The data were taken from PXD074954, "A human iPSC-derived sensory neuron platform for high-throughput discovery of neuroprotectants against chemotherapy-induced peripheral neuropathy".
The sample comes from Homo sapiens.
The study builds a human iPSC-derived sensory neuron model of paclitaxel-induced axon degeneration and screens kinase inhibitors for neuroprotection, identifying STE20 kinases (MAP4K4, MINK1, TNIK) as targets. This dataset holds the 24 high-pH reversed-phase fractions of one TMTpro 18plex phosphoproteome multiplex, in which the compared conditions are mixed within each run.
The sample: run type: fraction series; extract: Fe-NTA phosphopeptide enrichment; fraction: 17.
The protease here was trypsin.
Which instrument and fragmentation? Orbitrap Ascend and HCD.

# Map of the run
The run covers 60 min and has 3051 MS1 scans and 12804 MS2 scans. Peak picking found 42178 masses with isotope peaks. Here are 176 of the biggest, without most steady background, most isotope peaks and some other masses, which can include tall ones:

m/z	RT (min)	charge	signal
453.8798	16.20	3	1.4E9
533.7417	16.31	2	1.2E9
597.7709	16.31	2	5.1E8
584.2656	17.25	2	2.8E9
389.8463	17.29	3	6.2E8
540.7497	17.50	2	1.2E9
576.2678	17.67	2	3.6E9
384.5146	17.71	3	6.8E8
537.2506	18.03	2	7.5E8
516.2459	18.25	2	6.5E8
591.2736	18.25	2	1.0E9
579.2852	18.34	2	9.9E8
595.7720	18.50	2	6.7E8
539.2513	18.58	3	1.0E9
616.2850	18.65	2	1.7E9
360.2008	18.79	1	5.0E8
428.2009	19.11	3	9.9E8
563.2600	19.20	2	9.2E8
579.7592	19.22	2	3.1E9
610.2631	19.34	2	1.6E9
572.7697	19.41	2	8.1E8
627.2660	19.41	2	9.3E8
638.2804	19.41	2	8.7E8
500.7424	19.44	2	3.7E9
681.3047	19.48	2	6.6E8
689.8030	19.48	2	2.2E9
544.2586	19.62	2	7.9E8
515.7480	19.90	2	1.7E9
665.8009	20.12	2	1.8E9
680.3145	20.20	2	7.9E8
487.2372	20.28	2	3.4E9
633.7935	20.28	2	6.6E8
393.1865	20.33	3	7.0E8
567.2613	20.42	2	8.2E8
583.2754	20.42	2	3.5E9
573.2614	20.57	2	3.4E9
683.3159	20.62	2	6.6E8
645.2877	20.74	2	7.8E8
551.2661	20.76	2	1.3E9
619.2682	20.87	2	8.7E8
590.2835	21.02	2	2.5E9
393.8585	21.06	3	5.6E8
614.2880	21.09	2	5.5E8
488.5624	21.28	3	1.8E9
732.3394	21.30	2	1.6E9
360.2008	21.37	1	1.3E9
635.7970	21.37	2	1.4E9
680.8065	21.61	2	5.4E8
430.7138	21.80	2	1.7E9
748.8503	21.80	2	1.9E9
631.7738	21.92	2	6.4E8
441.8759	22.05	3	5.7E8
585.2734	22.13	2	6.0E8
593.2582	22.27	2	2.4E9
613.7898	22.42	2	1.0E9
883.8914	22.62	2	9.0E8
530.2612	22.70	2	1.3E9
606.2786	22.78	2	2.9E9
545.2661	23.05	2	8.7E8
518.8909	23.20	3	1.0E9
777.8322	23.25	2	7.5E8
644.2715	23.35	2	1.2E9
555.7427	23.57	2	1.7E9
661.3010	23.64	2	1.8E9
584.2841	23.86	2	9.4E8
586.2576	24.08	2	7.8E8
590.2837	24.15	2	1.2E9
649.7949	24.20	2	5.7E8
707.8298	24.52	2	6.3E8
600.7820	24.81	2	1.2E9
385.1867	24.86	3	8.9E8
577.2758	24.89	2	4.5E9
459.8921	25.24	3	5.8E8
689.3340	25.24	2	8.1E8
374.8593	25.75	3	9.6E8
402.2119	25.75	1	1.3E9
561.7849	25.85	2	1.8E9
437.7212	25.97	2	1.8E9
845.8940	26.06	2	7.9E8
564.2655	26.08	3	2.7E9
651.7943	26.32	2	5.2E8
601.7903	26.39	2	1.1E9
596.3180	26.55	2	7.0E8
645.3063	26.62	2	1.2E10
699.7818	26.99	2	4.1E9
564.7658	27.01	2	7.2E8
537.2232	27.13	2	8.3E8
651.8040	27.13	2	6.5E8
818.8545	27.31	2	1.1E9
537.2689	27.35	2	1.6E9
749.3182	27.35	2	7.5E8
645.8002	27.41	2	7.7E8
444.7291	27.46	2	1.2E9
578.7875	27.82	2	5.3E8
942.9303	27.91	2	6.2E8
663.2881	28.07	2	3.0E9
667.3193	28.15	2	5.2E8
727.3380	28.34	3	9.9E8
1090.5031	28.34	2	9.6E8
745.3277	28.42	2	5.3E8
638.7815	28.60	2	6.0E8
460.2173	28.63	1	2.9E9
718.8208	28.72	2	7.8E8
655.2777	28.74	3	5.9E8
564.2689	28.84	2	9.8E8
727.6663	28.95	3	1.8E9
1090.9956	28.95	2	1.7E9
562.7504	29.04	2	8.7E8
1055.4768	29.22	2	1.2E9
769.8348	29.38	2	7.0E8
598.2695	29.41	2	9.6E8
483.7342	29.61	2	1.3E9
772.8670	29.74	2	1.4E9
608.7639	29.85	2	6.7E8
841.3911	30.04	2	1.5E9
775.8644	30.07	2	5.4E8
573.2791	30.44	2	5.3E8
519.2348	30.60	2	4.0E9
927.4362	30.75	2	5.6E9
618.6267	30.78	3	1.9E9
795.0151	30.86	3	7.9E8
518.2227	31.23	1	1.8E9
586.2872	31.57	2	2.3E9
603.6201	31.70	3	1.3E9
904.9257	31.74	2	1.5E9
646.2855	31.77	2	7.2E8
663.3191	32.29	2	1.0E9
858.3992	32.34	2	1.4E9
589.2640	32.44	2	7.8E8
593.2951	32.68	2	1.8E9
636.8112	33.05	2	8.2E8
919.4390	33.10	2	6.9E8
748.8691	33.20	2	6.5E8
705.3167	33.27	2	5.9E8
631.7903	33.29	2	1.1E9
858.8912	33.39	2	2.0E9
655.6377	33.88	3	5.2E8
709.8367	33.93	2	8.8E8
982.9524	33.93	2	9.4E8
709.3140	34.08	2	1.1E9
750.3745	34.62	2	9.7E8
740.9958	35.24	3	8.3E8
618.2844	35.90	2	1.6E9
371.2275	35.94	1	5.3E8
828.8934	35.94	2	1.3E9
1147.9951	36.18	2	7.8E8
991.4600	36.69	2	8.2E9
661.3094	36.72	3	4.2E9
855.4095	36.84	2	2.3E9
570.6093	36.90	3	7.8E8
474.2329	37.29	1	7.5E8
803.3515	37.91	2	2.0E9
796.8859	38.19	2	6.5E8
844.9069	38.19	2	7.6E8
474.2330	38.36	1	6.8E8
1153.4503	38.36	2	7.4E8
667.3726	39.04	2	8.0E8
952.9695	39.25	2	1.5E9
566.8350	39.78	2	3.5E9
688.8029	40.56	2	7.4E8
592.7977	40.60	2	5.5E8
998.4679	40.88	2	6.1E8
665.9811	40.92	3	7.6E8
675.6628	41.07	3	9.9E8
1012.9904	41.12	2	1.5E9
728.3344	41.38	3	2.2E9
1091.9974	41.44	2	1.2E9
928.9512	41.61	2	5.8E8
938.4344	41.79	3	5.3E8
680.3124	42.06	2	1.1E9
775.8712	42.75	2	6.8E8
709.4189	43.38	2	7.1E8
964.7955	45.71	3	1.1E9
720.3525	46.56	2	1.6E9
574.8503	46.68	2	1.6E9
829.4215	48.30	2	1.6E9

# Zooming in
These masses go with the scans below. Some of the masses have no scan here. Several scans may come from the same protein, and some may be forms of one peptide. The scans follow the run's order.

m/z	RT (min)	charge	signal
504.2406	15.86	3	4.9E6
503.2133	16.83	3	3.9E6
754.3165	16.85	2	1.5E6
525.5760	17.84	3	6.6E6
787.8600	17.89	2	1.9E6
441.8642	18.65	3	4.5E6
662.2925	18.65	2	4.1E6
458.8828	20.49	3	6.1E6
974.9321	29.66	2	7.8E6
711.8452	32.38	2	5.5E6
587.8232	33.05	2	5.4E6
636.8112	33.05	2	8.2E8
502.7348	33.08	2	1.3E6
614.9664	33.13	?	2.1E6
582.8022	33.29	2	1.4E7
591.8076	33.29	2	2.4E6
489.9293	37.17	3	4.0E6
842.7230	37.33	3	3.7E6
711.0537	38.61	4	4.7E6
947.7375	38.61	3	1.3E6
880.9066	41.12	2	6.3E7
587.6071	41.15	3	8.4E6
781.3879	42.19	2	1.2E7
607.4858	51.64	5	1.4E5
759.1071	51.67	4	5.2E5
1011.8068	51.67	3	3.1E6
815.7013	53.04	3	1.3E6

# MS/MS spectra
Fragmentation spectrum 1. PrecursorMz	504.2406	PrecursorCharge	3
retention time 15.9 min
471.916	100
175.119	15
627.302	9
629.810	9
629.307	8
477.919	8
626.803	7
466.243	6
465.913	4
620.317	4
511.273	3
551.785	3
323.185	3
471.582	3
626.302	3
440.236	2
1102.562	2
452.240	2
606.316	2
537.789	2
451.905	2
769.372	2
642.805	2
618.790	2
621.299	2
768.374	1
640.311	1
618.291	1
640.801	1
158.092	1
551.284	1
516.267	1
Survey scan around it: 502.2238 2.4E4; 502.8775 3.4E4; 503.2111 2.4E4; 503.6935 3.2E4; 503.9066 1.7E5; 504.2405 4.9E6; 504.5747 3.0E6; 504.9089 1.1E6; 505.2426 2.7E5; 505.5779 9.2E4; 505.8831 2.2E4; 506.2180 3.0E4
Peak labels: [(175.119, "y1 +R"), (440.236, "y4 +GAH"), (511.273, "y5 +A"), (640.311, "y6 +E"), (768.374, "y7 +Q"), (158.092, "y1-NH3"), (323.185, "b3-H3PO4++"), (551.284, "b8-H3PO4++"), (471.582, "p-H3PO4+++")]
Sequence: (tmtpro)-S(ph)RDQEAGAHR
Reliability: 0.90
Could also be: none found

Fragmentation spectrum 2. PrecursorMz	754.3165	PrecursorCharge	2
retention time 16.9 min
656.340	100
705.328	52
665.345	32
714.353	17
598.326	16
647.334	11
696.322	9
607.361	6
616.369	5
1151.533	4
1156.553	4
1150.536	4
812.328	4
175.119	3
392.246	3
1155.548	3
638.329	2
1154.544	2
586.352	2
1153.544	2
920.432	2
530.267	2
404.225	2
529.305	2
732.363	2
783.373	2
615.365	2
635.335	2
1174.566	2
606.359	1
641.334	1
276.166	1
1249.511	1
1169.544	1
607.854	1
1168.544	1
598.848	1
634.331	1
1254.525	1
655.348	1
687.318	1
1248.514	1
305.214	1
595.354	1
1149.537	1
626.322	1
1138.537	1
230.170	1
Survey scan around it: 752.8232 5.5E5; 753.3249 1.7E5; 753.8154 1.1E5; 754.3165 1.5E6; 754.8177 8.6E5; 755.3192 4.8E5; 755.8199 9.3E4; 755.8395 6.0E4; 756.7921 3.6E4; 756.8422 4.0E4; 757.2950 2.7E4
Peak labels: [(175.119, "y1 +R"), (276.166, "y2 +T"), (404.225, "y3 +Q"), (812.328, "y7"), (392.246, "b1 +(tmtpro)-S"), (529.305, "b2 +H"), (530.267, "y5-H3PO4"), (714.353, "y7-H3PO4"), (598.326, "b3-H3PO4"), (705.328, "p-H3PO4++"), (305.214, "whole tag")]
Sequence: (tmtpro)-SHS(ph)PSGS(ph)QTR
Reliability: 0.80
Could also be: (tmtpro)-SHS(ph)PS(ph)GSQTR (0.15)

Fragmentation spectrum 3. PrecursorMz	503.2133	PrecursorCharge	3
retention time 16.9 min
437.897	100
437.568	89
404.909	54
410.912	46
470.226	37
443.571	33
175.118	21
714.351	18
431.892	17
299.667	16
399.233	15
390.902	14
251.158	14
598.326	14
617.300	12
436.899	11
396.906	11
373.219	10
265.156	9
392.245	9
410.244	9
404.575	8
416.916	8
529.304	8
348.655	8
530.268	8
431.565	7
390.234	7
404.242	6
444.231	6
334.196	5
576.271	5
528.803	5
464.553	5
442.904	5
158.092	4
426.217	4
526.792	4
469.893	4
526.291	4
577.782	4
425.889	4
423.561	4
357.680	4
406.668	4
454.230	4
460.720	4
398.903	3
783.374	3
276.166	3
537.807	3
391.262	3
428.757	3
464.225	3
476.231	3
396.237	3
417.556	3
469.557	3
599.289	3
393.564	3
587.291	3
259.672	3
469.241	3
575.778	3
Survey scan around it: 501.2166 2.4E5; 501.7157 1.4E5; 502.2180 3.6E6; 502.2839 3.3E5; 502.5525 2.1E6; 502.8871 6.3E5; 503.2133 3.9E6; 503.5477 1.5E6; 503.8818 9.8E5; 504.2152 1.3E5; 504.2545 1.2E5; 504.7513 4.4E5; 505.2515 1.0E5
Peak labels: [(175.118, "y1 +R"), (276.166, "y2 +T"), (406.668, "y7++"), (392.245, "b1 +(tmtpro)-S"), (529.304, "b2 +H"), (265.156, "b2++"), (348.655, "b3++ +S(ph)"), (158.092, "y1-NH3"), (530.268, "y5-H3PO4"), (617.300, "y6-H3PO4"), (714.351, "y7-H3PO4"), (357.680, "y7-H3PO4++"), (598.326, "b3-H3PO4"), (299.667, "b3-H3PO4++")]
Sequence: (tmtpro)-SHS(ph)PSGS(ph)QTR
Reliability: 0.80
Could also be: (tmtpro)-SHS(ph)PSGSQT(ph)R (0.10); (tmtpro)-SHS(ph)PS(ph)GSQTR (0.10)

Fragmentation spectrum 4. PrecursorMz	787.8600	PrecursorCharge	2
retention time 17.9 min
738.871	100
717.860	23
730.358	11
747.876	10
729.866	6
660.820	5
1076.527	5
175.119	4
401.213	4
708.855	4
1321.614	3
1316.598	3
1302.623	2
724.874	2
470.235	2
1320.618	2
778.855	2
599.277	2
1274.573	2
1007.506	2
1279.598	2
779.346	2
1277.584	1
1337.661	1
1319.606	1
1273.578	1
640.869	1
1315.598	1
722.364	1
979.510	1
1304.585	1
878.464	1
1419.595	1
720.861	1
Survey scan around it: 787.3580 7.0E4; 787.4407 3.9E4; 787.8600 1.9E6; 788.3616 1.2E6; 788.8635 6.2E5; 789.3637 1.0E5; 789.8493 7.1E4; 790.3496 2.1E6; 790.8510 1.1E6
Peak labels: [(175.119, "y1 +R"), (401.213, "y3 +PE"), (722.364, "b5"), (878.464, "b6 +R"), (1007.506, "b7 +E"), (470.235, "y4-H3PO4"), (599.277, "y5-H3PO4"), (1076.527, "b8-H3PO4"), (1302.623, "b10-H3PO4"), (979.510, "a7"), (738.871, "p-H3PO4++"), (778.855, "p-H2O++"), (779.346, "p-NH3++")]
Sequence: (tmtpro)-SGSGERES(ph)PER
Reliability: 0.90
Could also be: none found

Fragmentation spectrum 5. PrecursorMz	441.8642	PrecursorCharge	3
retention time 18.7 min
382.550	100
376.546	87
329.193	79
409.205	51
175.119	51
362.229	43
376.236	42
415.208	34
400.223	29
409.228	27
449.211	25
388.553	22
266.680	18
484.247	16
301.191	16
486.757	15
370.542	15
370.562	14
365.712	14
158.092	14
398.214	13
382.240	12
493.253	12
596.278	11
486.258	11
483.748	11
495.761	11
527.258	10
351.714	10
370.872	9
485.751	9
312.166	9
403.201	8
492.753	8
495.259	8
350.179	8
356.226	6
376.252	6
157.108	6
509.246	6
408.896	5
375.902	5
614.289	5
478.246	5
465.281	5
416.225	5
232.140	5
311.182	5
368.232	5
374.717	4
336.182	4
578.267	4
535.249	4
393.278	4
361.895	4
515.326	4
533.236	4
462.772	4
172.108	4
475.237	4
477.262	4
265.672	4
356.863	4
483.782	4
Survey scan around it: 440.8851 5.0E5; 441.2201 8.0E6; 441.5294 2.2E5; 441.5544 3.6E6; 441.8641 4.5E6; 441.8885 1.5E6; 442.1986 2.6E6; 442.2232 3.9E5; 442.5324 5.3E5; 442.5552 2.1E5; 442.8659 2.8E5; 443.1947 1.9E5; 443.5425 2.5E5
Peak labels: [(175.119, "y1 +R"), (232.140, "y2 +G"), (329.193, "y3 +P"), (376.252, "b1 +(tmtpro)-A"), (266.680, "b2++ +R"), (350.179, "b3++ +S(ph)"), (157.108, "y1-H2O"), (158.092, "y1-NH3"), (311.182, "y3-H2O"), (312.166, "y3-NH3"), (398.214, "y4-H3PO4"), (527.258, "y5-H3PO4"), (515.326, "b2-NH3"), (301.191, "b3-H3PO4++"), (365.712, "b4-H3PO4++"), (449.211, "b5-H3PO4++"), (409.205, "p-H3PO4+++")]
Sequence: (tmtpro)-ARS(ph)ES(ph)PGR
Reliability: 0.99
Could also be: none found

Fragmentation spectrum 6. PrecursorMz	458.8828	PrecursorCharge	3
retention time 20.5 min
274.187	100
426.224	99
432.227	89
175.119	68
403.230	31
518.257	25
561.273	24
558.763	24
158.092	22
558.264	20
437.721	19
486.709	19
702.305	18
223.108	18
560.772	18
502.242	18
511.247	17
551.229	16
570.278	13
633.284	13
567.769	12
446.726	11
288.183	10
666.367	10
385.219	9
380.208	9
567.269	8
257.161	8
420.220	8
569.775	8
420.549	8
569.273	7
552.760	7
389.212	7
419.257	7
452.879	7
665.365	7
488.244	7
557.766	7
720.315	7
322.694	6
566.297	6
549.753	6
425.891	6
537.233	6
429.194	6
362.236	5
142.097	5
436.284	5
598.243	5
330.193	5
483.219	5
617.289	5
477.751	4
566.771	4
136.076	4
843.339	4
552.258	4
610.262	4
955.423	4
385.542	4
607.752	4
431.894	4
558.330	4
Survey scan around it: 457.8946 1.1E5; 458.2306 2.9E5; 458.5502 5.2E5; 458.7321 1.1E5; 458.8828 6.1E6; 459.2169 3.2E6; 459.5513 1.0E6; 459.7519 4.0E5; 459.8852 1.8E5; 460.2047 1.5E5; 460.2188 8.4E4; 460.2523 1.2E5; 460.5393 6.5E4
Peak labels: [(175.119, "y1 +R"), (274.187, "y2 +V"), (403.230, "y3 +E"), (518.257, "y4 +D"), (633.284, "y5 +D"), (362.236, "b1 +(tmtpro)-G"), (419.257, "b2 +G"), (288.183, "b3++ +R"), (429.194, "b5++ +S(ph)D"), (486.709, "b6++ +D"), (551.229, "b7++ +E"), (158.092, "y1-NH3"), (257.161, "y2-NH3"), (385.219, "y3-H2O"), (702.305, "y6-H3PO4"), (558.330, "b3-NH3"), (322.694, "b4-H3PO4++"), (380.208, "b5-H3PO4++"), (437.721, "b6-H3PO4++"), (502.242, "b7-H3PO4++"), (426.224, "p-H3PO4+++"), (452.879, "p-H2O+++")]
Sequence: (tmtpro)-GGRS(ph)DDEVR
Reliability: 0.99
Could also be: none found

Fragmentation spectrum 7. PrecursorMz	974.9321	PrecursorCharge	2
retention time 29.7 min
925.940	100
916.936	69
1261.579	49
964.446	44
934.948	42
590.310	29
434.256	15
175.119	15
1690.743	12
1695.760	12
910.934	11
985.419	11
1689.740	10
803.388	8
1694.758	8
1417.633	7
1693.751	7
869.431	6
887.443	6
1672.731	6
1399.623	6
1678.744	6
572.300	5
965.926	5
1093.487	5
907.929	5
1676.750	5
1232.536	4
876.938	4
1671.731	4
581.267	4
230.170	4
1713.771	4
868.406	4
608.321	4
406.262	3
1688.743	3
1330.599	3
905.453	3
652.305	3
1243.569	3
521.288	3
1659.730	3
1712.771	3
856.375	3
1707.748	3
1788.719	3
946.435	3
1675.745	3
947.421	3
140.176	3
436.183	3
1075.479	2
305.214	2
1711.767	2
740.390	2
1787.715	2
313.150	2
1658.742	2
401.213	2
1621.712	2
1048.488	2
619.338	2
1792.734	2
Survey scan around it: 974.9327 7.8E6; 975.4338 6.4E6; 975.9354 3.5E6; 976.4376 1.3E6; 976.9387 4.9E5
Peak labels: [(175.119, "y1 +R"), (581.267, "y5"), (652.305, "y6 +A"), (964.446, "y9 +PSQ"), (1093.487, "y10 +E"), (1261.579, "y12 +PA"), (434.256, "b1 +(tmtpro)-E"), (521.288, "b2 +S"), (856.375, "b5 +S(ph)PA"), (985.419, "b6 +E"), (1659.730, "b13"), (436.183, "y3-NH3"), (946.435, "y9-H2O"), (947.421, "y9-NH3"), (1075.479, "y10-H2O"), (1243.569, "y12-H2O"), (1330.599, "y13-H3PO4"), (1417.633, "y14-H3PO4"), (590.310, "b3-H3PO4"), (887.443, "b6-H3PO4"), (406.262, "a1"), (925.940, "p-H3PO4++"), (965.926, "p-H2O++"), (313.150, "PSQ internal"), (305.214, "whole tag")]
Sequence: (tmtpro)-ESS(ph)PAEPSQAGAYDR
Reliability: 0.99
Could also be: none found

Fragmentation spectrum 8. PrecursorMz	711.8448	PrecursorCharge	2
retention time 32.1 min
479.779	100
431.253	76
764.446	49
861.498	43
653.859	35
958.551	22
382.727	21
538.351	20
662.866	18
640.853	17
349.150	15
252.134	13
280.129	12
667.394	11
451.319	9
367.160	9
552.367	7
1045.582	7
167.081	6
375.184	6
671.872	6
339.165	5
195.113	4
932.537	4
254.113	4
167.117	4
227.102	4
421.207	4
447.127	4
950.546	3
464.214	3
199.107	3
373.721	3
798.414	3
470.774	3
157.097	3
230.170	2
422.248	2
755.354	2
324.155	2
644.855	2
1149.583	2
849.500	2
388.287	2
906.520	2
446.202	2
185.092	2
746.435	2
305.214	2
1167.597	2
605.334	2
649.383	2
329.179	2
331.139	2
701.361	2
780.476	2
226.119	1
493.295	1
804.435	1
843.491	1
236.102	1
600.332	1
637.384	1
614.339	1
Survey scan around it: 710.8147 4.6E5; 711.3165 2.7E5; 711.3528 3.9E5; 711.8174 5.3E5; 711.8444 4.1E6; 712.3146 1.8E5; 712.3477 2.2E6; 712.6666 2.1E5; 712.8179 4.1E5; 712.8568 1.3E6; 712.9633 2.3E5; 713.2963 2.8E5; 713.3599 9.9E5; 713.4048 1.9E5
Peak labels: [(451.319, "y1 +K(tmtpro)"), (538.351, "y2 +S"), (667.394, "y3 +E"), (764.446, "y4 +P"), (861.498, "y5 +P"), (431.253, "y5++"), (958.551, "y6 +P"), (479.779, "y6++"), (1045.582, "y7 +S"), (649.383, "y3-H2O"), (746.435, "y4-H2O"), (843.491, "y5-H2O"), (422.248, "y5-H2O++"), (470.774, "y6-H2O++"), (280.129, "b3-H3PO4"), (367.160, "b4-H3PO4"), (447.127, "b4-H2O"), (464.214, "b5-H3PO4"), (157.097, "PS-CO internal"), (167.081, "PS-H2O internal"), (167.117, "PP-CO internal"), (185.092, "PS internal"), (195.113, "PP internal"), (199.107, "PE-CO internal"), (227.102, "PE internal"), (324.155, "PPE internal"), (421.207, "PPPE internal"), (305.214, "whole tag")]
Sequence: (ac)-AS(ph)PSPPPESK(tmtpro)
Reliability: 0.99
Could also be: none found

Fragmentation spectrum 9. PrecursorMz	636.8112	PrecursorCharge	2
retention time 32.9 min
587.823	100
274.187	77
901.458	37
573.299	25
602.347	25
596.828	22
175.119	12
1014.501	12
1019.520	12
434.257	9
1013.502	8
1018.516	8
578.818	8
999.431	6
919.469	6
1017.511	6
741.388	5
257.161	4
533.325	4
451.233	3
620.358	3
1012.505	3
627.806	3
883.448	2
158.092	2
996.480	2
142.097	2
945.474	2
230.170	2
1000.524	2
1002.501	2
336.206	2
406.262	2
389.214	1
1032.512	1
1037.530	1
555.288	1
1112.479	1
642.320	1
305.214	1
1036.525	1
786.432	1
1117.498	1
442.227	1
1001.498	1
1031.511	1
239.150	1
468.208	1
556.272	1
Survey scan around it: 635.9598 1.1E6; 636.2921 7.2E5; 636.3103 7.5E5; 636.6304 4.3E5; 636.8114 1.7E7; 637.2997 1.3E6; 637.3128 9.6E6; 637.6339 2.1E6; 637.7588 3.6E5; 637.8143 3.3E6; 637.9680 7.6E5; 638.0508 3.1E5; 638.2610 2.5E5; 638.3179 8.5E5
Peak labels: [(175.119, "y1 +R"), (274.187, "y2 +V"), (389.214, "y3 +D"), (573.299, "y5 +PS"), (434.257, "b1 +(tmtpro)-E"), (533.325, "b2 +V"), (999.431, "b6"), (158.092, "y1-NH3"), (257.161, "y2-NH3"), (555.288, "y5-H2O"), (556.272, "y5-NH3"), (642.320, "y6-H3PO4"), (741.388, "y7-H3PO4"), (602.347, "b3-H3PO4"), (786.432, "b5-H3PO4"), (901.458, "b6-H3PO4"), (1000.524, "b7-H3PO4"), (406.262, "a1"), (587.823, "p-H3PO4++"), (627.806, "p-H2O++"), (305.214, "whole tag")]
Sequence: (tmtpro)-EVS(ph)PSDVR
Reliability: 0.99
Could also be: none found

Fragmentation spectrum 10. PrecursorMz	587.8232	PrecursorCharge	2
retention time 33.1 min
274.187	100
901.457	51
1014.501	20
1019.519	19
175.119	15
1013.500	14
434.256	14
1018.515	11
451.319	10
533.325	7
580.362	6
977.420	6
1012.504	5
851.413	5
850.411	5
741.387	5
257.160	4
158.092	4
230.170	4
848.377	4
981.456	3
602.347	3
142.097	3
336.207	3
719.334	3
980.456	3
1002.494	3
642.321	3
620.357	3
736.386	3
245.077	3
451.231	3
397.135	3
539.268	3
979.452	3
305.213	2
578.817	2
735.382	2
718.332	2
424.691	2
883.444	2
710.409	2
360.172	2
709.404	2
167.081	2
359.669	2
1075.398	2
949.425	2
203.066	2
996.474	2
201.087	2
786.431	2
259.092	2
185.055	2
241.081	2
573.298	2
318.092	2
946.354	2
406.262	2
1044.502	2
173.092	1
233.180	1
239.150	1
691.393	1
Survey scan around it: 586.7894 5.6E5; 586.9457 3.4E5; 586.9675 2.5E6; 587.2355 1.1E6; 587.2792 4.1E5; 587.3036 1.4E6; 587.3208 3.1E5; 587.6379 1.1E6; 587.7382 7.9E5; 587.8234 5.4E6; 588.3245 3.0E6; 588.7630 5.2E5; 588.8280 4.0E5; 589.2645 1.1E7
Peak labels: [(175.119, "y1 +R"), (274.187, "y2 +V"), (573.298, "y5 +PSD"), (642.321, "y6 +S(-h2o)"), (741.387, "y7 +V"), (434.256, "b1 +(tmtpro)-E"), (533.325, "b2 +V"), (602.347, "b3 +S(-h2o)"), (786.431, "b5 +PS"), (901.457, "b6 +D"), (158.092, "y1-NH3"), (257.160, "y2-NH3"), (883.444, "b6-H2O"), (406.262, "a1"), (578.817, "p-H2O++"), (167.081, "S(-h2o)P internal"), (185.055, "SD-H2O internal"), (203.066, "SD internal"), (305.213, "whole tag")]
Sequence: (tmtpro)-EVS(-h2o)PSDVR
Reliability: 0.50
Could also be: (tmtpro)-EVSPS(-h2o)DVR (0.35); something unlisted (0.15)

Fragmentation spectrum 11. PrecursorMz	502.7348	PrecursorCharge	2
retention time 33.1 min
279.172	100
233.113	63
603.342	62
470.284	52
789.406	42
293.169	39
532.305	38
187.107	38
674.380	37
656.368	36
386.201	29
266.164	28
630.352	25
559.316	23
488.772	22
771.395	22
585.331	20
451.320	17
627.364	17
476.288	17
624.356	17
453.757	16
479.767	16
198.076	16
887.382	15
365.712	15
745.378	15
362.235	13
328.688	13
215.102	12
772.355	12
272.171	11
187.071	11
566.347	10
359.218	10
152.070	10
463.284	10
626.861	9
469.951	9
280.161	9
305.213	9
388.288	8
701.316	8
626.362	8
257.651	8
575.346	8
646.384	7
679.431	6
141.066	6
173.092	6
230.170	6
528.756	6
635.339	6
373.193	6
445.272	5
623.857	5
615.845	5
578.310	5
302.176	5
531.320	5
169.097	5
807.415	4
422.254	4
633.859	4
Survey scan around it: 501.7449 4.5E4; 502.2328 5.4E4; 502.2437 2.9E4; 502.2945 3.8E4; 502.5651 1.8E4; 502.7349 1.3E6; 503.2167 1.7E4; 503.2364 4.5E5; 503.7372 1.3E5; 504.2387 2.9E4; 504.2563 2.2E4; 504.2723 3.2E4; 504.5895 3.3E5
Peak labels: [(233.113, "y2 +DV"), (362.235, "b1 +(tmtpro)-G"), (463.284, "b2 +T"), (701.316, "b4 +S(ph)A"), (772.355, "b5 +A"), (887.382, "b6 +D"), (215.102, "y2-H2O"), (445.272, "b2-H2O"), (532.305, "b3-H3PO4"), (603.342, "b4-H3PO4"), (674.380, "b5-H3PO4"), (789.406, "b6-H3PO4"), (305.213, "whole tag")]
Sequence: (tmtpro)-GTS(ph)AADV
Reliability: 0.98
Could also be: none found

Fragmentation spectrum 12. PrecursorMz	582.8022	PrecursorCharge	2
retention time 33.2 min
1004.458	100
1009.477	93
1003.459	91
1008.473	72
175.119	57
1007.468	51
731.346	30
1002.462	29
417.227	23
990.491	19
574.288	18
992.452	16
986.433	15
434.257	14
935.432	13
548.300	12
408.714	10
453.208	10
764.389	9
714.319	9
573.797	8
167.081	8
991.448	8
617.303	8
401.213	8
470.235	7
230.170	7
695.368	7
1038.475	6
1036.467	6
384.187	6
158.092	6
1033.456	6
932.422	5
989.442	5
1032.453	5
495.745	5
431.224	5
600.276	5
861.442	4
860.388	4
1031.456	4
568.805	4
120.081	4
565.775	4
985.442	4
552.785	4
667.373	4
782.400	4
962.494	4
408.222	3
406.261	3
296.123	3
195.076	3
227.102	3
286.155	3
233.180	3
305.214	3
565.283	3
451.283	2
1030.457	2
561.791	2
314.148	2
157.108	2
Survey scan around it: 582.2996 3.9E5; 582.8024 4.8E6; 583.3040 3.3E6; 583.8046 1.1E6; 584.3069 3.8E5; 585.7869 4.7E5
Peak labels: [(175.119, "y1 +R"), (401.213, "y3 +PE"), (470.235, "y4 +S(-h2o)"), (617.303, "y5 +F"), (731.346, "y6 +N"), (434.257, "b1 +(tmtpro)-E"), (548.300, "b2 +N"), (695.368, "b3 +F"), (764.389, "b4 +S(-h2o)"), (861.442, "b5 +P"), (990.491, "b6 +E"), (157.108, "y1-H2O"), (158.092, "y1-NH3"), (286.155, "y2-H2O"), (384.187, "y3-NH3"), (453.208, "y4-NH3"), (600.276, "y5-NH3"), (714.319, "y6-NH3"), (406.261, "a1"), (667.373, "a3"), (962.494, "a6"), (573.797, "p-H2O++"), (574.288, "p-NH3++"), (296.123, "S(-h2o)PE internal"), (314.148, "FS(-h2o)P internal"), (120.081, "immonium F"), (305.214, "whole tag")]
Sequence: (tmtpro)-ENFS(-h2o)PER
Reliability: 0.90
Could also be: none found

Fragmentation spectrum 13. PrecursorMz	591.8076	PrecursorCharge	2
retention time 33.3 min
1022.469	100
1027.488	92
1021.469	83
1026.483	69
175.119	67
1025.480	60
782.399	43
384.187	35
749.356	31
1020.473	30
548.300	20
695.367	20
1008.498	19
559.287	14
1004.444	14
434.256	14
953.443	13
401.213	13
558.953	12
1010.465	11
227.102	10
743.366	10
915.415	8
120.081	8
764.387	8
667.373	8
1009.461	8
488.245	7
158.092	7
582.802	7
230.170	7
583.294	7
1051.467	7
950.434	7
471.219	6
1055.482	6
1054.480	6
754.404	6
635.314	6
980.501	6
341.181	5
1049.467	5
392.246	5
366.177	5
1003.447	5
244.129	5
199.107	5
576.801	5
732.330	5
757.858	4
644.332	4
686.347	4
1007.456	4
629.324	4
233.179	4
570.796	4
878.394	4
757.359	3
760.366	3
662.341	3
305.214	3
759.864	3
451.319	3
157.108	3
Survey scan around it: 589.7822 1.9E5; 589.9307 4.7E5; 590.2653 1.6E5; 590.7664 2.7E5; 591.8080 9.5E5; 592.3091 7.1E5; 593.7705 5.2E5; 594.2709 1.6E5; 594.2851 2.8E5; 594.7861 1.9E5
Relative to scan 12, this peptide measures about 18.01 Da heavier. Recurring here: scan 12's b1, b2, b3, y1 and y3. Moved by the same mass: scan 12's b4 to 782.399, b6 to 1008.498, y4 to 488.245, y5 to 635.314, y6 to 749.356.
Peak labels: [(175.119, "y1 +R"), (401.213, "y3 +PE"), (488.245, "y4 +S"), (635.314, "y5 +F"), (749.356, "y6 +N"), (434.256, "b1 +(tmtpro)-E"), (548.300, "b2 +N"), (695.367, "b3 +F"), (782.399, "b4 +S"), (1008.498, "b6 +PE"), (157.108, "y1-H2O"), (158.092, "y1-NH3"), (384.187, "y3-NH3"), (471.219, "y4-NH3"), (732.330, "y6-NH3"), (366.177, "y6-H2O++"), (764.387, "b4-H2O"), (667.373, "a3"), (754.404, "a4"), (980.501, "a6"), (582.802, "p-H2O++"), (583.294, "p-NH3++"), (120.081, "immonium F"), (305.214, "whole tag")]
Sequence: (tmtpro)-ENFSPER
Reliability: 0.99
Could also be: none found

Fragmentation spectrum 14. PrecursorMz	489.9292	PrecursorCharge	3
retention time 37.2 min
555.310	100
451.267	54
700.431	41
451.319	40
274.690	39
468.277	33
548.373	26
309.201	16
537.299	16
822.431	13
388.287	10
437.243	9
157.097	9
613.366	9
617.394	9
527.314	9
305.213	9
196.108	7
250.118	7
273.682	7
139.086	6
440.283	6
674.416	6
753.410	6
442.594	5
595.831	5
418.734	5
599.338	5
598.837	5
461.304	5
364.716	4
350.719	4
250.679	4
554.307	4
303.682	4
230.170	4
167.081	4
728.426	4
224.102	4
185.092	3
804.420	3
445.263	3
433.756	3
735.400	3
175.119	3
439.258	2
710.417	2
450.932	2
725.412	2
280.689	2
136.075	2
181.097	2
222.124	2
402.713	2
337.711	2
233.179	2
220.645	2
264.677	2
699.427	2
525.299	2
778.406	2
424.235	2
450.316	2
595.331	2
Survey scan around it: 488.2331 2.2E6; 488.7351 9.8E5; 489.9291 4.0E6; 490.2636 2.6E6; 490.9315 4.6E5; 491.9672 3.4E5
Peak labels: [(451.319, "y1 +K(tmtpro)"), (548.373, "y2 +P"), (274.690, "y2++"), (468.277, "b1 +(tmtpro)-Y"), (555.310, "b2 +S"), (753.410, "b4 +PT"), (617.394, "y3-H3PO4"), (309.201, "y3-H3PO4++"), (537.299, "b2-H2O"), (735.400, "b4-H2O"), (822.431, "b5-H3PO4"), (440.283, "a1"), (527.314, "a2"), (725.412, "a4"), (157.097, "SP-CO internal"), (167.081, "SP-H2O internal"), (185.092, "SP internal"), (136.075, "immonium Y"), (305.213, "whole tag")]
Sequence: (tmtpro)-YSPTS(ph)PK(tmtpro)
Reliability: 0.99
Could also be: none found

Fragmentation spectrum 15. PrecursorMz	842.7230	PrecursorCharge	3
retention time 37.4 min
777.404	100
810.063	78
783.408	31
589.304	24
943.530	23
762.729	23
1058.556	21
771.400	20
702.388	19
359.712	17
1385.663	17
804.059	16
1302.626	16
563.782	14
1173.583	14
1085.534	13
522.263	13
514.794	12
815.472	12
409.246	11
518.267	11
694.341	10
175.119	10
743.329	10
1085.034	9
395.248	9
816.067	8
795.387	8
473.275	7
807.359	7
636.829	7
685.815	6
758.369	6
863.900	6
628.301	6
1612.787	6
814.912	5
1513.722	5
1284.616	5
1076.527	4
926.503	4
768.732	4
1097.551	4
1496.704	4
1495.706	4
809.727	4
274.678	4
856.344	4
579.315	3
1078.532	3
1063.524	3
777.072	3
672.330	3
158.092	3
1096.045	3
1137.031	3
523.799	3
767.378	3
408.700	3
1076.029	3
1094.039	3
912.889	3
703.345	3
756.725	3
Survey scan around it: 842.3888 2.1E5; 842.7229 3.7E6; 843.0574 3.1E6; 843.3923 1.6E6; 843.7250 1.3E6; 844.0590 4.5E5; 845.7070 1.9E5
Peak labels: [(175.119, "y1 +R"), (518.267, "y5"), (589.304, "y6 +A"), (702.388, "y7 +I"), (815.472, "y8 +L"), (943.530, "y9 +Q"), (1058.556, "y10 +D"), (1173.583, "y11 +D"), (1302.626, "y12 +E"), (274.678, "b2++ +(tmtpro)-SR"), (408.700, "b4++ +TS(ph)"), (522.263, "b6++ +VQ"), (856.344, "b11++"), (912.889, "b12++ +L"), (158.092, "y1-NH3"), (926.503, "y9-NH3"), (1284.616, "y12-H2O"), (1385.663, "y13-H3PO4"), (1513.722, "y14-H3PO4"), (1612.787, "y15-H3PO4"), (359.712, "b4-H3PO4++"), (409.246, "b5-H3PO4++"), (473.275, "b6-H3PO4++"), (563.782, "b7-H3PO4++"), (628.301, "b8-H3PO4++"), (685.815, "b9-H3PO4++"), (743.329, "b10-H3PO4++"), (807.359, "b11-H3PO4++"), (863.900, "b12-H3PO4++"), (810.063, "p-H3PO4+++")]
Sequence: (tmtpro)-SRTS(ph)VQT(ph)EDDQLIAGQSAR
Reliability: 0.75
Could also be: (tmtpro)-SRT(ph)SVQT(ph)EDDQLIAGQSAR (0.15); (tmtpro)-S(ph)RTSVQT(ph)EDDQLIAGQSAR (0.05)

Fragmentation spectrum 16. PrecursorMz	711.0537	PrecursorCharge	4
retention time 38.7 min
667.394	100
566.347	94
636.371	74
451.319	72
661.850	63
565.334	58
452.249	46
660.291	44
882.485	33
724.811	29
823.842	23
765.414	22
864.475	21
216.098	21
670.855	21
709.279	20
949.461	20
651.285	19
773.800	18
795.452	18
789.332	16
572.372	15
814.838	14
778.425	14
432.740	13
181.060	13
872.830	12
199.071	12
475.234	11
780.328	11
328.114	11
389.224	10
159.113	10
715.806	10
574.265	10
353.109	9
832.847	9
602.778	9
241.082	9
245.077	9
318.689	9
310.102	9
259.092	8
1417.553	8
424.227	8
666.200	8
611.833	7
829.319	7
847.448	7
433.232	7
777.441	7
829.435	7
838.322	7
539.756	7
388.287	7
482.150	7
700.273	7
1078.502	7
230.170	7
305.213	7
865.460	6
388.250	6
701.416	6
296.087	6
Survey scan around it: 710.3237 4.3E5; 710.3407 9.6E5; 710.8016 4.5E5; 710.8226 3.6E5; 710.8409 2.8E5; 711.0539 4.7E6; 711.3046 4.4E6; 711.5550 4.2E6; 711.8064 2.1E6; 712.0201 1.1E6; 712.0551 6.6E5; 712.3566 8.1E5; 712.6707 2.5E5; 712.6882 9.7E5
Peak labels: [(451.319, "y1 +K(tmtpro)"), (566.347, "y2 +D"), (667.394, "y3 +T"), (795.452, "y4 +Q"), (882.485, "y5 +S"), (452.249, "b1 +(tmtpro)-M(ox)"), (565.334, "b2 +L"), (636.371, "b3 +A"), (765.414, "b4 +E"), (777.441, "y4-H2O"), (778.425, "y4-NH3"), (389.224, "y4-H2O++"), (864.475, "y5-H2O"), (865.460, "y5-NH3"), (432.740, "y5-H2O++"), (433.232, "y5-NH3++"), (572.372, "b3-CH4SO"), (701.416, "b4-CH4SO"), (949.461, "b6-H3PO4"), (1078.502, "b7-H3PO4"), (1417.553, "b10-H3PO4"), (216.098, "SQ internal"), (241.082, "EE-H2O internal"), (245.077, "DE internal"), (259.092, "EE internal"), (305.213, "whole tag")]
Sequence: (tmtpro)-M(ox)LAES(ph)DES(ph)GDEESVSQTDK(tmtpro)
Reliability: 0.98
Could also be: none found

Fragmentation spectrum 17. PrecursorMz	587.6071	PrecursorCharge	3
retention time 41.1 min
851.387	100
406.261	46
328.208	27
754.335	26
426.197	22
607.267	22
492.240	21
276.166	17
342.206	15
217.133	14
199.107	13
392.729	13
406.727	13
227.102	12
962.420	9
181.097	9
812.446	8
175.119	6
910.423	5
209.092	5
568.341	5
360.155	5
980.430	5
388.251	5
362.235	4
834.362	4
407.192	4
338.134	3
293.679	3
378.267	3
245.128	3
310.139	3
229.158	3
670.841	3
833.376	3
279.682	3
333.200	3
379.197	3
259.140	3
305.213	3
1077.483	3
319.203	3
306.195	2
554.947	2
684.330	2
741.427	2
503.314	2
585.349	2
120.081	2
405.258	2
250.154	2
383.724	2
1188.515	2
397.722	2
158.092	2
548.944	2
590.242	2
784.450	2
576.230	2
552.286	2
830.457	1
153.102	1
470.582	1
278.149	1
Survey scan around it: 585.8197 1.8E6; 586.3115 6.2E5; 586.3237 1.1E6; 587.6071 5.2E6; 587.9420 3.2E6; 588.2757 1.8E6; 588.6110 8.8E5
Peak labels: [(175.119, "y1 +R"), (276.166, "y2 +T"), (492.240, "y4 +SE"), (607.267, "y5 +D"), (754.335, "y6 +F"), (851.387, "y7 +P"), (426.197, "y7++"), (980.430, "y8 +E"), (1077.483, "y9 +P"), (406.261, "b1 +(tmtpro)-T"), (503.314, "b2 +P"), (684.330, "b3 +T(ph)"), (910.423, "b5 +PE"), (158.092, "y1-NH3"), (259.140, "y2-NH3"), (590.242, "y5-NH3"), (833.376, "y7-H2O"), (834.362, "y7-NH3"), (962.420, "y8-H2O"), (812.446, "b5-H3PO4"), (378.267, "a1"), (554.947, "p-H3PO4+++"), (199.107, "PE-CO internal"), (209.092, "PE-H2O internal"), (217.133, "PF-CO internal"), (227.102, "PE internal"), (245.128, "PF internal"), (360.155, "PFD internal"), (576.230, "PFDSE internal"), (120.081, "immonium F"), (305.213, "whole tag")]
Sequence: (tmtpro)-TPT(ph)PEPFDSETR
Reliability: 0.98
Could also be: none found

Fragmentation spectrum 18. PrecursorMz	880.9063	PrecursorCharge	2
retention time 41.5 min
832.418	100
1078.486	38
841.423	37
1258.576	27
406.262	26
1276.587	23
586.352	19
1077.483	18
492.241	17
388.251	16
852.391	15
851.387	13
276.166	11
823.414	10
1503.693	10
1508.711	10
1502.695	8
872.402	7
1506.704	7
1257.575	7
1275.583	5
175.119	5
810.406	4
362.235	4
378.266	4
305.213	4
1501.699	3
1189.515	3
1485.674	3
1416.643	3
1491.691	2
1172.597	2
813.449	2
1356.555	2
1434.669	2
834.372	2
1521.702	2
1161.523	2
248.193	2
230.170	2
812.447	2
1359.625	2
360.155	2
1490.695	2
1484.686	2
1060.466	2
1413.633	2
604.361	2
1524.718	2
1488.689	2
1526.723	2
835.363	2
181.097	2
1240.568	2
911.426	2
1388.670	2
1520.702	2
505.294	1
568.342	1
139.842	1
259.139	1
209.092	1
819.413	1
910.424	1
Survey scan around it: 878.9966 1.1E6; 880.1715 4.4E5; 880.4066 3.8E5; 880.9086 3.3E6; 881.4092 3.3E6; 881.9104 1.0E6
The same neutral mass as scan 17, in a different charge state and at about the same time. A modification may sit on another residue here, which would move the fragments between the two sites. Recurring here: that scan's b5, y1, y2, y4, y7 and y9.
Peak labels: [(175.119, "y1 +R"), (276.166, "y2 +T"), (492.241, "y4 +SE"), (851.387, "y7 +PFD"), (1077.483, "y9 +PE"), (1275.583, "y11 +PT"), (910.424, "b5"), (259.139, "y2-NH3"), (1060.466, "y9-NH3"), (1257.575, "y11-H2O"), (586.352, "b3-H3PO4"), (812.447, "b5-H3PO4"), (360.155, "PFD internal"), (305.213, "whole tag")]
Sequence: (tmtpro)-T(ph)PTPEPFDSETR
Reliability: 0.55
Could also be: (tmtpro)-TPT(ph)PEPFDSETR (0.45)

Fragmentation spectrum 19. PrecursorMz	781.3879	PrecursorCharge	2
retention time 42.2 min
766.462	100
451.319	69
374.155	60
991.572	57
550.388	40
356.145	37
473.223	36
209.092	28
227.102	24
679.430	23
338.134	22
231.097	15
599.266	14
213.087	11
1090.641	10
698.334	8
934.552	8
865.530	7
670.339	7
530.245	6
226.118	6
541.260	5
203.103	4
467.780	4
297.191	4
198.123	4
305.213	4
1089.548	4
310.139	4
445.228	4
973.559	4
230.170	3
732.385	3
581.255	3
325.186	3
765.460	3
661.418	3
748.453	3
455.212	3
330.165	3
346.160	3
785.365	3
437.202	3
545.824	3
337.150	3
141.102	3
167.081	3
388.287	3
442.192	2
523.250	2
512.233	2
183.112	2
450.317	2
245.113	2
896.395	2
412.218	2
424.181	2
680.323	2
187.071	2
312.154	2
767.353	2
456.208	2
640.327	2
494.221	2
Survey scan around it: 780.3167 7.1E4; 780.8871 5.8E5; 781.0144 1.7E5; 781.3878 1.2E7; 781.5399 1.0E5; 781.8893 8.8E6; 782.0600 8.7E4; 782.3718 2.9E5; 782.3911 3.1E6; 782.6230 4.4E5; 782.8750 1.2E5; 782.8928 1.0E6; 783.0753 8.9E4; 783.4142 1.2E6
Peak labels: [(451.319, "y1 +K(tmtpro)"), (550.388, "y2 +V"), (679.430, "y3 +E"), (766.462, "y4 +S"), (865.530, "y5 +V"), (1089.548, "y7 +GS(ph)"), (245.113, "b2 +(ac)-TT"), (374.155, "b3 +E"), (473.223, "b4 +V"), (530.245, "b5 +G"), (661.418, "y3-H2O"), (748.453, "y4-H2O"), (934.552, "y6-H3PO4"), (467.780, "y6-H3PO4++"), (991.572, "y7-H3PO4"), (1090.641, "y8-H3PO4"), (545.824, "y8-H3PO4++"), (227.102, "b2-H2O"), (356.145, "b3-H2O"), (455.212, "b4-H2O"), (512.233, "b5-H2O"), (599.266, "b6-H3PO4"), (698.334, "b7-H3PO4"), (785.365, "b8-H3PO4"), (346.160, "a3"), (445.228, "a4"), (203.103, "TE-CO internal"), (213.087, "TE-H2O internal"), (231.097, "TE internal"), (312.154, "TEV-H2O internal"), (330.165, "TEV internal"), (305.213, "whole tag")]
Sequence: (ac)-TTEVGS(ph)VSEVK(tmtpro)
Reliability: 0.99
Could also be: none found

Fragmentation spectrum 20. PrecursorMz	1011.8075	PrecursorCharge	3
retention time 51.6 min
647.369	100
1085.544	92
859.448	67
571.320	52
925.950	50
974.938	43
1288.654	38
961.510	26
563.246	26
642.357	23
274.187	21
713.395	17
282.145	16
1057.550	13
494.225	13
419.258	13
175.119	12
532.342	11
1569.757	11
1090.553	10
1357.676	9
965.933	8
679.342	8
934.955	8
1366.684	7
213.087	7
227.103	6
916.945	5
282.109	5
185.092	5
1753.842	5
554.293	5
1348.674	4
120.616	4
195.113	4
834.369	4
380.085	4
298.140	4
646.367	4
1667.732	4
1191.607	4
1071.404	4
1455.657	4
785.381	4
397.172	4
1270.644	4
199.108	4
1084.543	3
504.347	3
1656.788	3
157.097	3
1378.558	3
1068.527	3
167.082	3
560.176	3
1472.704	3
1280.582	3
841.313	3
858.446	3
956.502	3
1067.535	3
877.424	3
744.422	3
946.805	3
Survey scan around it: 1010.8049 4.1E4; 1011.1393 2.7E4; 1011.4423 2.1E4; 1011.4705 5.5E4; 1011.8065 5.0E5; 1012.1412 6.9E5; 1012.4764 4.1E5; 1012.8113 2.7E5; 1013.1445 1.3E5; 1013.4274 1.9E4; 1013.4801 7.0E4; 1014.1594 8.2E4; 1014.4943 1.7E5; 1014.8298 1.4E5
Peak labels: [(175.119, "y1 +R"), (274.187, "y2 +V"), (571.320, "y5 +PAE"), (642.357, "y6 +A"), (713.395, "y7 +A"), (961.510, "y9 +TF"), (1090.553, "y10 +E"), (1191.607, "y11 +T"), (1288.654, "y12 +P"), (1455.657, "y13 +S(ph)"), (1667.732, "y15 +PD"), (834.369, "y15++"), (974.938, "y18++ +PPS"), (419.258, "b1 +(tmtpro)-N"), (532.342, "b2 +L"), (647.369, "b3 +D"), (744.422, "b4 +P"), (859.448, "b5 +D"), (956.502, "b6 +P"), (1085.544, "b7 +E"), (1366.684, "b10 +PPS"), (554.293, "y5-NH3"), (1270.644, "y12-H2O"), (1357.676, "y13-H3PO4"), (679.342, "y13-H3PO4++"), (1472.704, "y14-H3PO4"), (1569.757, "y15-H3PO4"), (785.381, "y15-H3PO4++"), (1656.788, "y16-H3PO4"), (1753.842, "y17-H3PO4"), (877.424, "y17-H3PO4++"), (925.950, "y18-H3PO4++"), (965.933, "y18-H2O++"), (1067.535, "b7-H2O"), (1068.527, "b7-NH3"), (1348.674, "b10-H2O"), (504.347, "a2"), (1057.550, "a7"), (157.097, "PS-CO internal"), (167.082, "PS-H2O internal"), (185.092, "PS internal"), (195.113, "PP internal"), (199.108, "PT internal"), (213.087, "DP internal"), (227.103, "PE internal"), (282.145, "PPS internal"), (298.140, "PAE internal"), (380.085, "PDS(ph) internal"), (397.172, "PSPD internal"), (494.225, "PPSPD internal")]
Sequence: (tmtpro)-NLDPDPEPPSPDS(ph)PTETFAAPAEVR
Reliability: 0.99
Could also be: none found

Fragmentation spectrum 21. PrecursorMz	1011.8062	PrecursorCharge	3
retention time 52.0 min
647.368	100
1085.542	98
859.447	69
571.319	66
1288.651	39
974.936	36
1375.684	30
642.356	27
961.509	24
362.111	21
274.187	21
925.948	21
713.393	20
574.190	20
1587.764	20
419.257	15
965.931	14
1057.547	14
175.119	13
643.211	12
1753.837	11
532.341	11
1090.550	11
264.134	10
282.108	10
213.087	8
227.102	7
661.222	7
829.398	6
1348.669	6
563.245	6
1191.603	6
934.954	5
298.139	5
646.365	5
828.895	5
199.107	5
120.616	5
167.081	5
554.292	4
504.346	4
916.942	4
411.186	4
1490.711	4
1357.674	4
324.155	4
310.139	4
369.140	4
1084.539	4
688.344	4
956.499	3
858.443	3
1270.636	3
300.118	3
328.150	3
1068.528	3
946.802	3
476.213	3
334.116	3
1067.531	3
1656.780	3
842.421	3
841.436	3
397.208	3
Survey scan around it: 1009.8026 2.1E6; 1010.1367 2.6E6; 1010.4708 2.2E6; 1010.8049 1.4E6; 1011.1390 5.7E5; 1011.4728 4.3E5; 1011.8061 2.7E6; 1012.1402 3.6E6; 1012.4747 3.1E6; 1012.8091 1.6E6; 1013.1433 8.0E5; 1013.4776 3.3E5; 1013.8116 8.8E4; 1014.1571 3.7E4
The same precursor as scan 20 and at about the same time. A modification may sit on another residue here, which would move the fragments between the two sites. Recurring here: scan 20's y5, y6, y7, y9, y10, y11, y12 and y18++.
Peak labels: [(175.119, "y1 +R"), (274.187, "y2 +V"), (571.319, "y5 +PAE"), (642.356, "y6 +A"), (713.393, "y7 +A"), (961.509, "y9 +TF"), (1090.550, "y10 +E"), (1191.603, "y11 +T"), (1288.651, "y12 +P"), (1375.684, "y13 +S"), (688.344, "y13++"), (1490.711, "y14 +D"), (1587.764, "y15 +P"), (974.936, "y18++ +PPS(ph)"), (419.257, "b1 +(tmtpro)-N"), (532.341, "b2 +L"), (647.368, "b3 +D"), (859.447, "b5 +PD"), (956.499, "b6 +P"), (1085.542, "b7 +E"), (554.292, "y5-NH3"), (1270.636, "y12-H2O"), (1357.674, "y13-H2O"), (1656.780, "y16-H3PO4"), (828.895, "y16-H3PO4++"), (1753.837, "y17-H3PO4"), (925.948, "y18-H3PO4++"), (965.931, "y18-H2O++"), (841.436, "b5-H2O"), (842.421, "b5-NH3"), (1067.531, "b7-H2O"), (1348.669, "b10-H3PO4"), (504.346, "a2"), (1057.547, "a7"), (199.107, "PT internal"), (213.087, "DP internal"), (227.102, "PE internal"), (282.108, "PDS-H2O internal"), (298.139, "PAE internal"), (300.118, "PDS internal"), (310.139, "PDP internal"), (324.155, "PEP internal"), (328.150, "PTE internal"), (362.111, "PPS(ph) internal"), (397.208, "PAEV internal"), (574.190, "PPS(ph)PD internal"), (661.222, "PPS(ph)PDS internal"), (829.398, "y16-H3PO4++ M+1"), (1068.528, "b7-H2O M+1")]
Sequence: (tmtpro)-NLDPDPEPPS(ph)PDSPTETFAAPAEVR
Reliability: 0.99
Could also be: none found

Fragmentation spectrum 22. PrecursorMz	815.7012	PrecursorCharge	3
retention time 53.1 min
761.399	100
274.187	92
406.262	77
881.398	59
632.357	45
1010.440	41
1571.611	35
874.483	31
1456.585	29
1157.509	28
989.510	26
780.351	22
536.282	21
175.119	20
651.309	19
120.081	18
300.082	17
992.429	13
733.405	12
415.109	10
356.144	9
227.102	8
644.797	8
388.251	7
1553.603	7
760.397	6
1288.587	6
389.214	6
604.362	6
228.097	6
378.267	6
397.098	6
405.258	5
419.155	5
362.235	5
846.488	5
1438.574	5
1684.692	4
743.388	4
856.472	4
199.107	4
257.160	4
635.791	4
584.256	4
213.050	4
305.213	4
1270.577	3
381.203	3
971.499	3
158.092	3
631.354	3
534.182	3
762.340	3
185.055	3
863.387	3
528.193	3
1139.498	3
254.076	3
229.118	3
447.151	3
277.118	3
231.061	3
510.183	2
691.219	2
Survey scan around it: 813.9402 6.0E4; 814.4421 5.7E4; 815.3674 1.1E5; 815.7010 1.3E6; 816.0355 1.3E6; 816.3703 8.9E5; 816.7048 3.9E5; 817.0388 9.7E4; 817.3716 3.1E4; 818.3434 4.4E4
Peak labels: [(175.119, "y1 +R"), (274.187, "y2 +V"), (389.214, "y3 +D"), (536.282, "y4 +F"), (651.309, "y5 +D"), (780.351, "y6 +E"), (881.398, "y7 +T"), (1010.440, "y8 +E"), (1157.509, "y9 +F"), (1456.585, "y12 +DS(-h2o)D"), (1571.611, "y13 +D"), (1684.692, "y14 +L"), (406.262, "b1 +(tmtpro)-T"), (632.357, "b3 +PE"), (761.399, "b4 +E"), (874.483, "b5 +L"), (989.510, "b6 +D"), (1288.587, "b9 +DS(-h2o)D"), (158.092, "y1-NH3"), (257.160, "y2-NH3"), (762.340, "y6-H2O"), (863.387, "y7-H2O"), (992.429, "y8-H2O"), (1139.498, "y9-H2O"), (1438.574, "y12-H2O"), (1553.603, "y13-H2O"), (743.388, "b4-H2O"), (856.472, "b5-H2O"), (971.499, "b6-H2O"), (1270.577, "b9-H2O"), (378.267, "a1"), (604.362, "a3"), (733.405, "a4"), (846.488, "a5"), (185.055, "DS(-h2o) internal"), (199.107, "PE-CO internal"), (227.102, "PE internal"), (229.118, "LD internal"), (231.061, "DD internal"), (277.118, "FE internal"), (300.082, "DDS(-h2o) internal"), (356.144, "PEE internal"), (415.109, "DDS(-h2o)D internal"), (447.151, "DS(-h2o)DF internal"), (584.256, "PEELD internal"), (120.081, "immonium F"), (305.213, "whole tag")]
Sequence: (tmtpro)-TPEELDDS(-h2o)DFETEDFDVR
Reliability: 0.75
Could also be: (tmtpro)-TPEELDD(-h2o)SDFETEDFDVR (0.05); (tmtpro)-TPEELDDSD(-h2o)FETEDFDVR (0.05)

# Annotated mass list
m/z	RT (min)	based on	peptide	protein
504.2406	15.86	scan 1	(tmtpro)-S(ph)RDQEAGAHR	ANKZF1
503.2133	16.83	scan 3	(tmtpro)-SHS(ph)PSGS(ph)QTR (site uncertain)	RBBP6
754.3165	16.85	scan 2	(tmtpro)-SHS(ph)PSGS(ph)QTR (site uncertain)	RBBP6
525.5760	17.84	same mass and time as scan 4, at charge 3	(tmtpro)-SGSGERES(ph)PER	ANKZF1
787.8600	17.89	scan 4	(tmtpro)-SGSGERES(ph)PER	ANKZF1
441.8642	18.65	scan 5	(tmtpro)-ARS(ph)ES(ph)PGR	ZBTB37
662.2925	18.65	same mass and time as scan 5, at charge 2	(tmtpro)-ARS(ph)ES(ph)PGR	ZBTB37
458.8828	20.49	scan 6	(tmtpro)-GGRS(ph)DDEVR	ZBTB37
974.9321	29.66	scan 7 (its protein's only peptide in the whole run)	(tmtpro)-ESS(ph)PAEPSQAGAYDR	ZNF174 (rests on one peptide)
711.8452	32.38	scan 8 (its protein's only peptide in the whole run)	(ac)-AS(ph)PSPPPESK(tmtpro)	ZNF189 (rests on one peptide)
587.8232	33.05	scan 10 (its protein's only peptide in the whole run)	(tmtpro)-EVS(-h2o)PSDVR (site uncertain)	AHCTF1 (rests on one peptide)
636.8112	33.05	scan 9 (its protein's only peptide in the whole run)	(tmtpro)-EVS(ph)PSDVR	AHCTF1 (rests on one peptide)
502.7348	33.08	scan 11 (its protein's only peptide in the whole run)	(tmtpro)-GTS(ph)AADV	PITPNB (rests on one peptide)
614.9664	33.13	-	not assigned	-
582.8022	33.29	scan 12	(tmtpro)-ENFS(-h2o)PER	RBBP6
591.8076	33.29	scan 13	(tmtpro)-ENFSPER	RBBP6
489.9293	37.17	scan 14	(tmtpro)-YSPTS(ph)PK(tmtpro)	POLR2A
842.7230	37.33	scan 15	(tmtpro)-SRTS(ph)VQT(ph)EDDQLIAGQSAR (site uncertain)	CTNNA1 (or a close relative)
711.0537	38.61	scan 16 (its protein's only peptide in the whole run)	(tmtpro)-M(ox)LAES(ph)DES(ph)GDEESVSQTDK(tmtpro)	OSBP (rests on one peptide)
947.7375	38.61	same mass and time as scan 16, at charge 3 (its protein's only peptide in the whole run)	(tmtpro)-M(ox)LAES(ph)DES(ph)GDEESVSQTDK(tmtpro)	OSBP (rests on one peptide)
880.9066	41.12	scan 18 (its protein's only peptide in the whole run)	(tmtpro)-T(ph)PTPEPFDSETR (site uncertain)	NRBP2 (rests on one peptide)
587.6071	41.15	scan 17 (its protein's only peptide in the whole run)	(tmtpro)-TPT(ph)PEPFDSETR	NRBP2 (rests on one peptide)
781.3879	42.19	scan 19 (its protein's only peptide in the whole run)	(ac)-TTEVGS(ph)VSEVK(tmtpro)	EPB41L2 (rests on one peptide)
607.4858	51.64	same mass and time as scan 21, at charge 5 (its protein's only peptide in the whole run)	(tmtpro)-NLDPDPEPPS(ph)PDSPTETFAAPAEVR	SPINDOC (rests on one peptide)
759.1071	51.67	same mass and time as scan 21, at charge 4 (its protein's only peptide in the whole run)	(tmtpro)-NLDPDPEPPS(ph)PDSPTETFAAPAEVR	SPINDOC (rests on one peptide)
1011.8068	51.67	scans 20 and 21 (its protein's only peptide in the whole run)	(tmtpro)-NLDPDPEPPS(ph)PDSPTETFAAPAEVR	SPINDOC (rests on one peptide)
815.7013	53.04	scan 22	(tmtpro)-TPEELDDS(-h2o)DFETEDFDVR (site uncertain)	CTNNA1

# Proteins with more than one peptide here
- Scans 1 and 4: 2 peptides of tRNA endonuclease ANKZF1 (ANKZF1, Q9H8Y5). These scans cover residues 49-59 and 447-456 of its 726 residues.
- Scans 2, 3, 12 and 13: 2 peptides of E3 ubiquitin-protein ligase RBBP6 (RBBP6, Q7Z6E9). These scans cover residues 858-864 and 1703-1712 of its 1792 residues.
- Scans 5 and 6: 2 peptides of Zinc finger and BTB domain-containing protein 37 (ZBTB37, Q5TC79). These scans cover residues 230-238 and 324-331 of its 503 residues.
- Scans 15 and 22: 2 peptides of Catenin alpha-1 (CTNNA1, P35221). These scans cover residues 634-670 of its 906 residues. 1 of the peptides could also come from a close relative.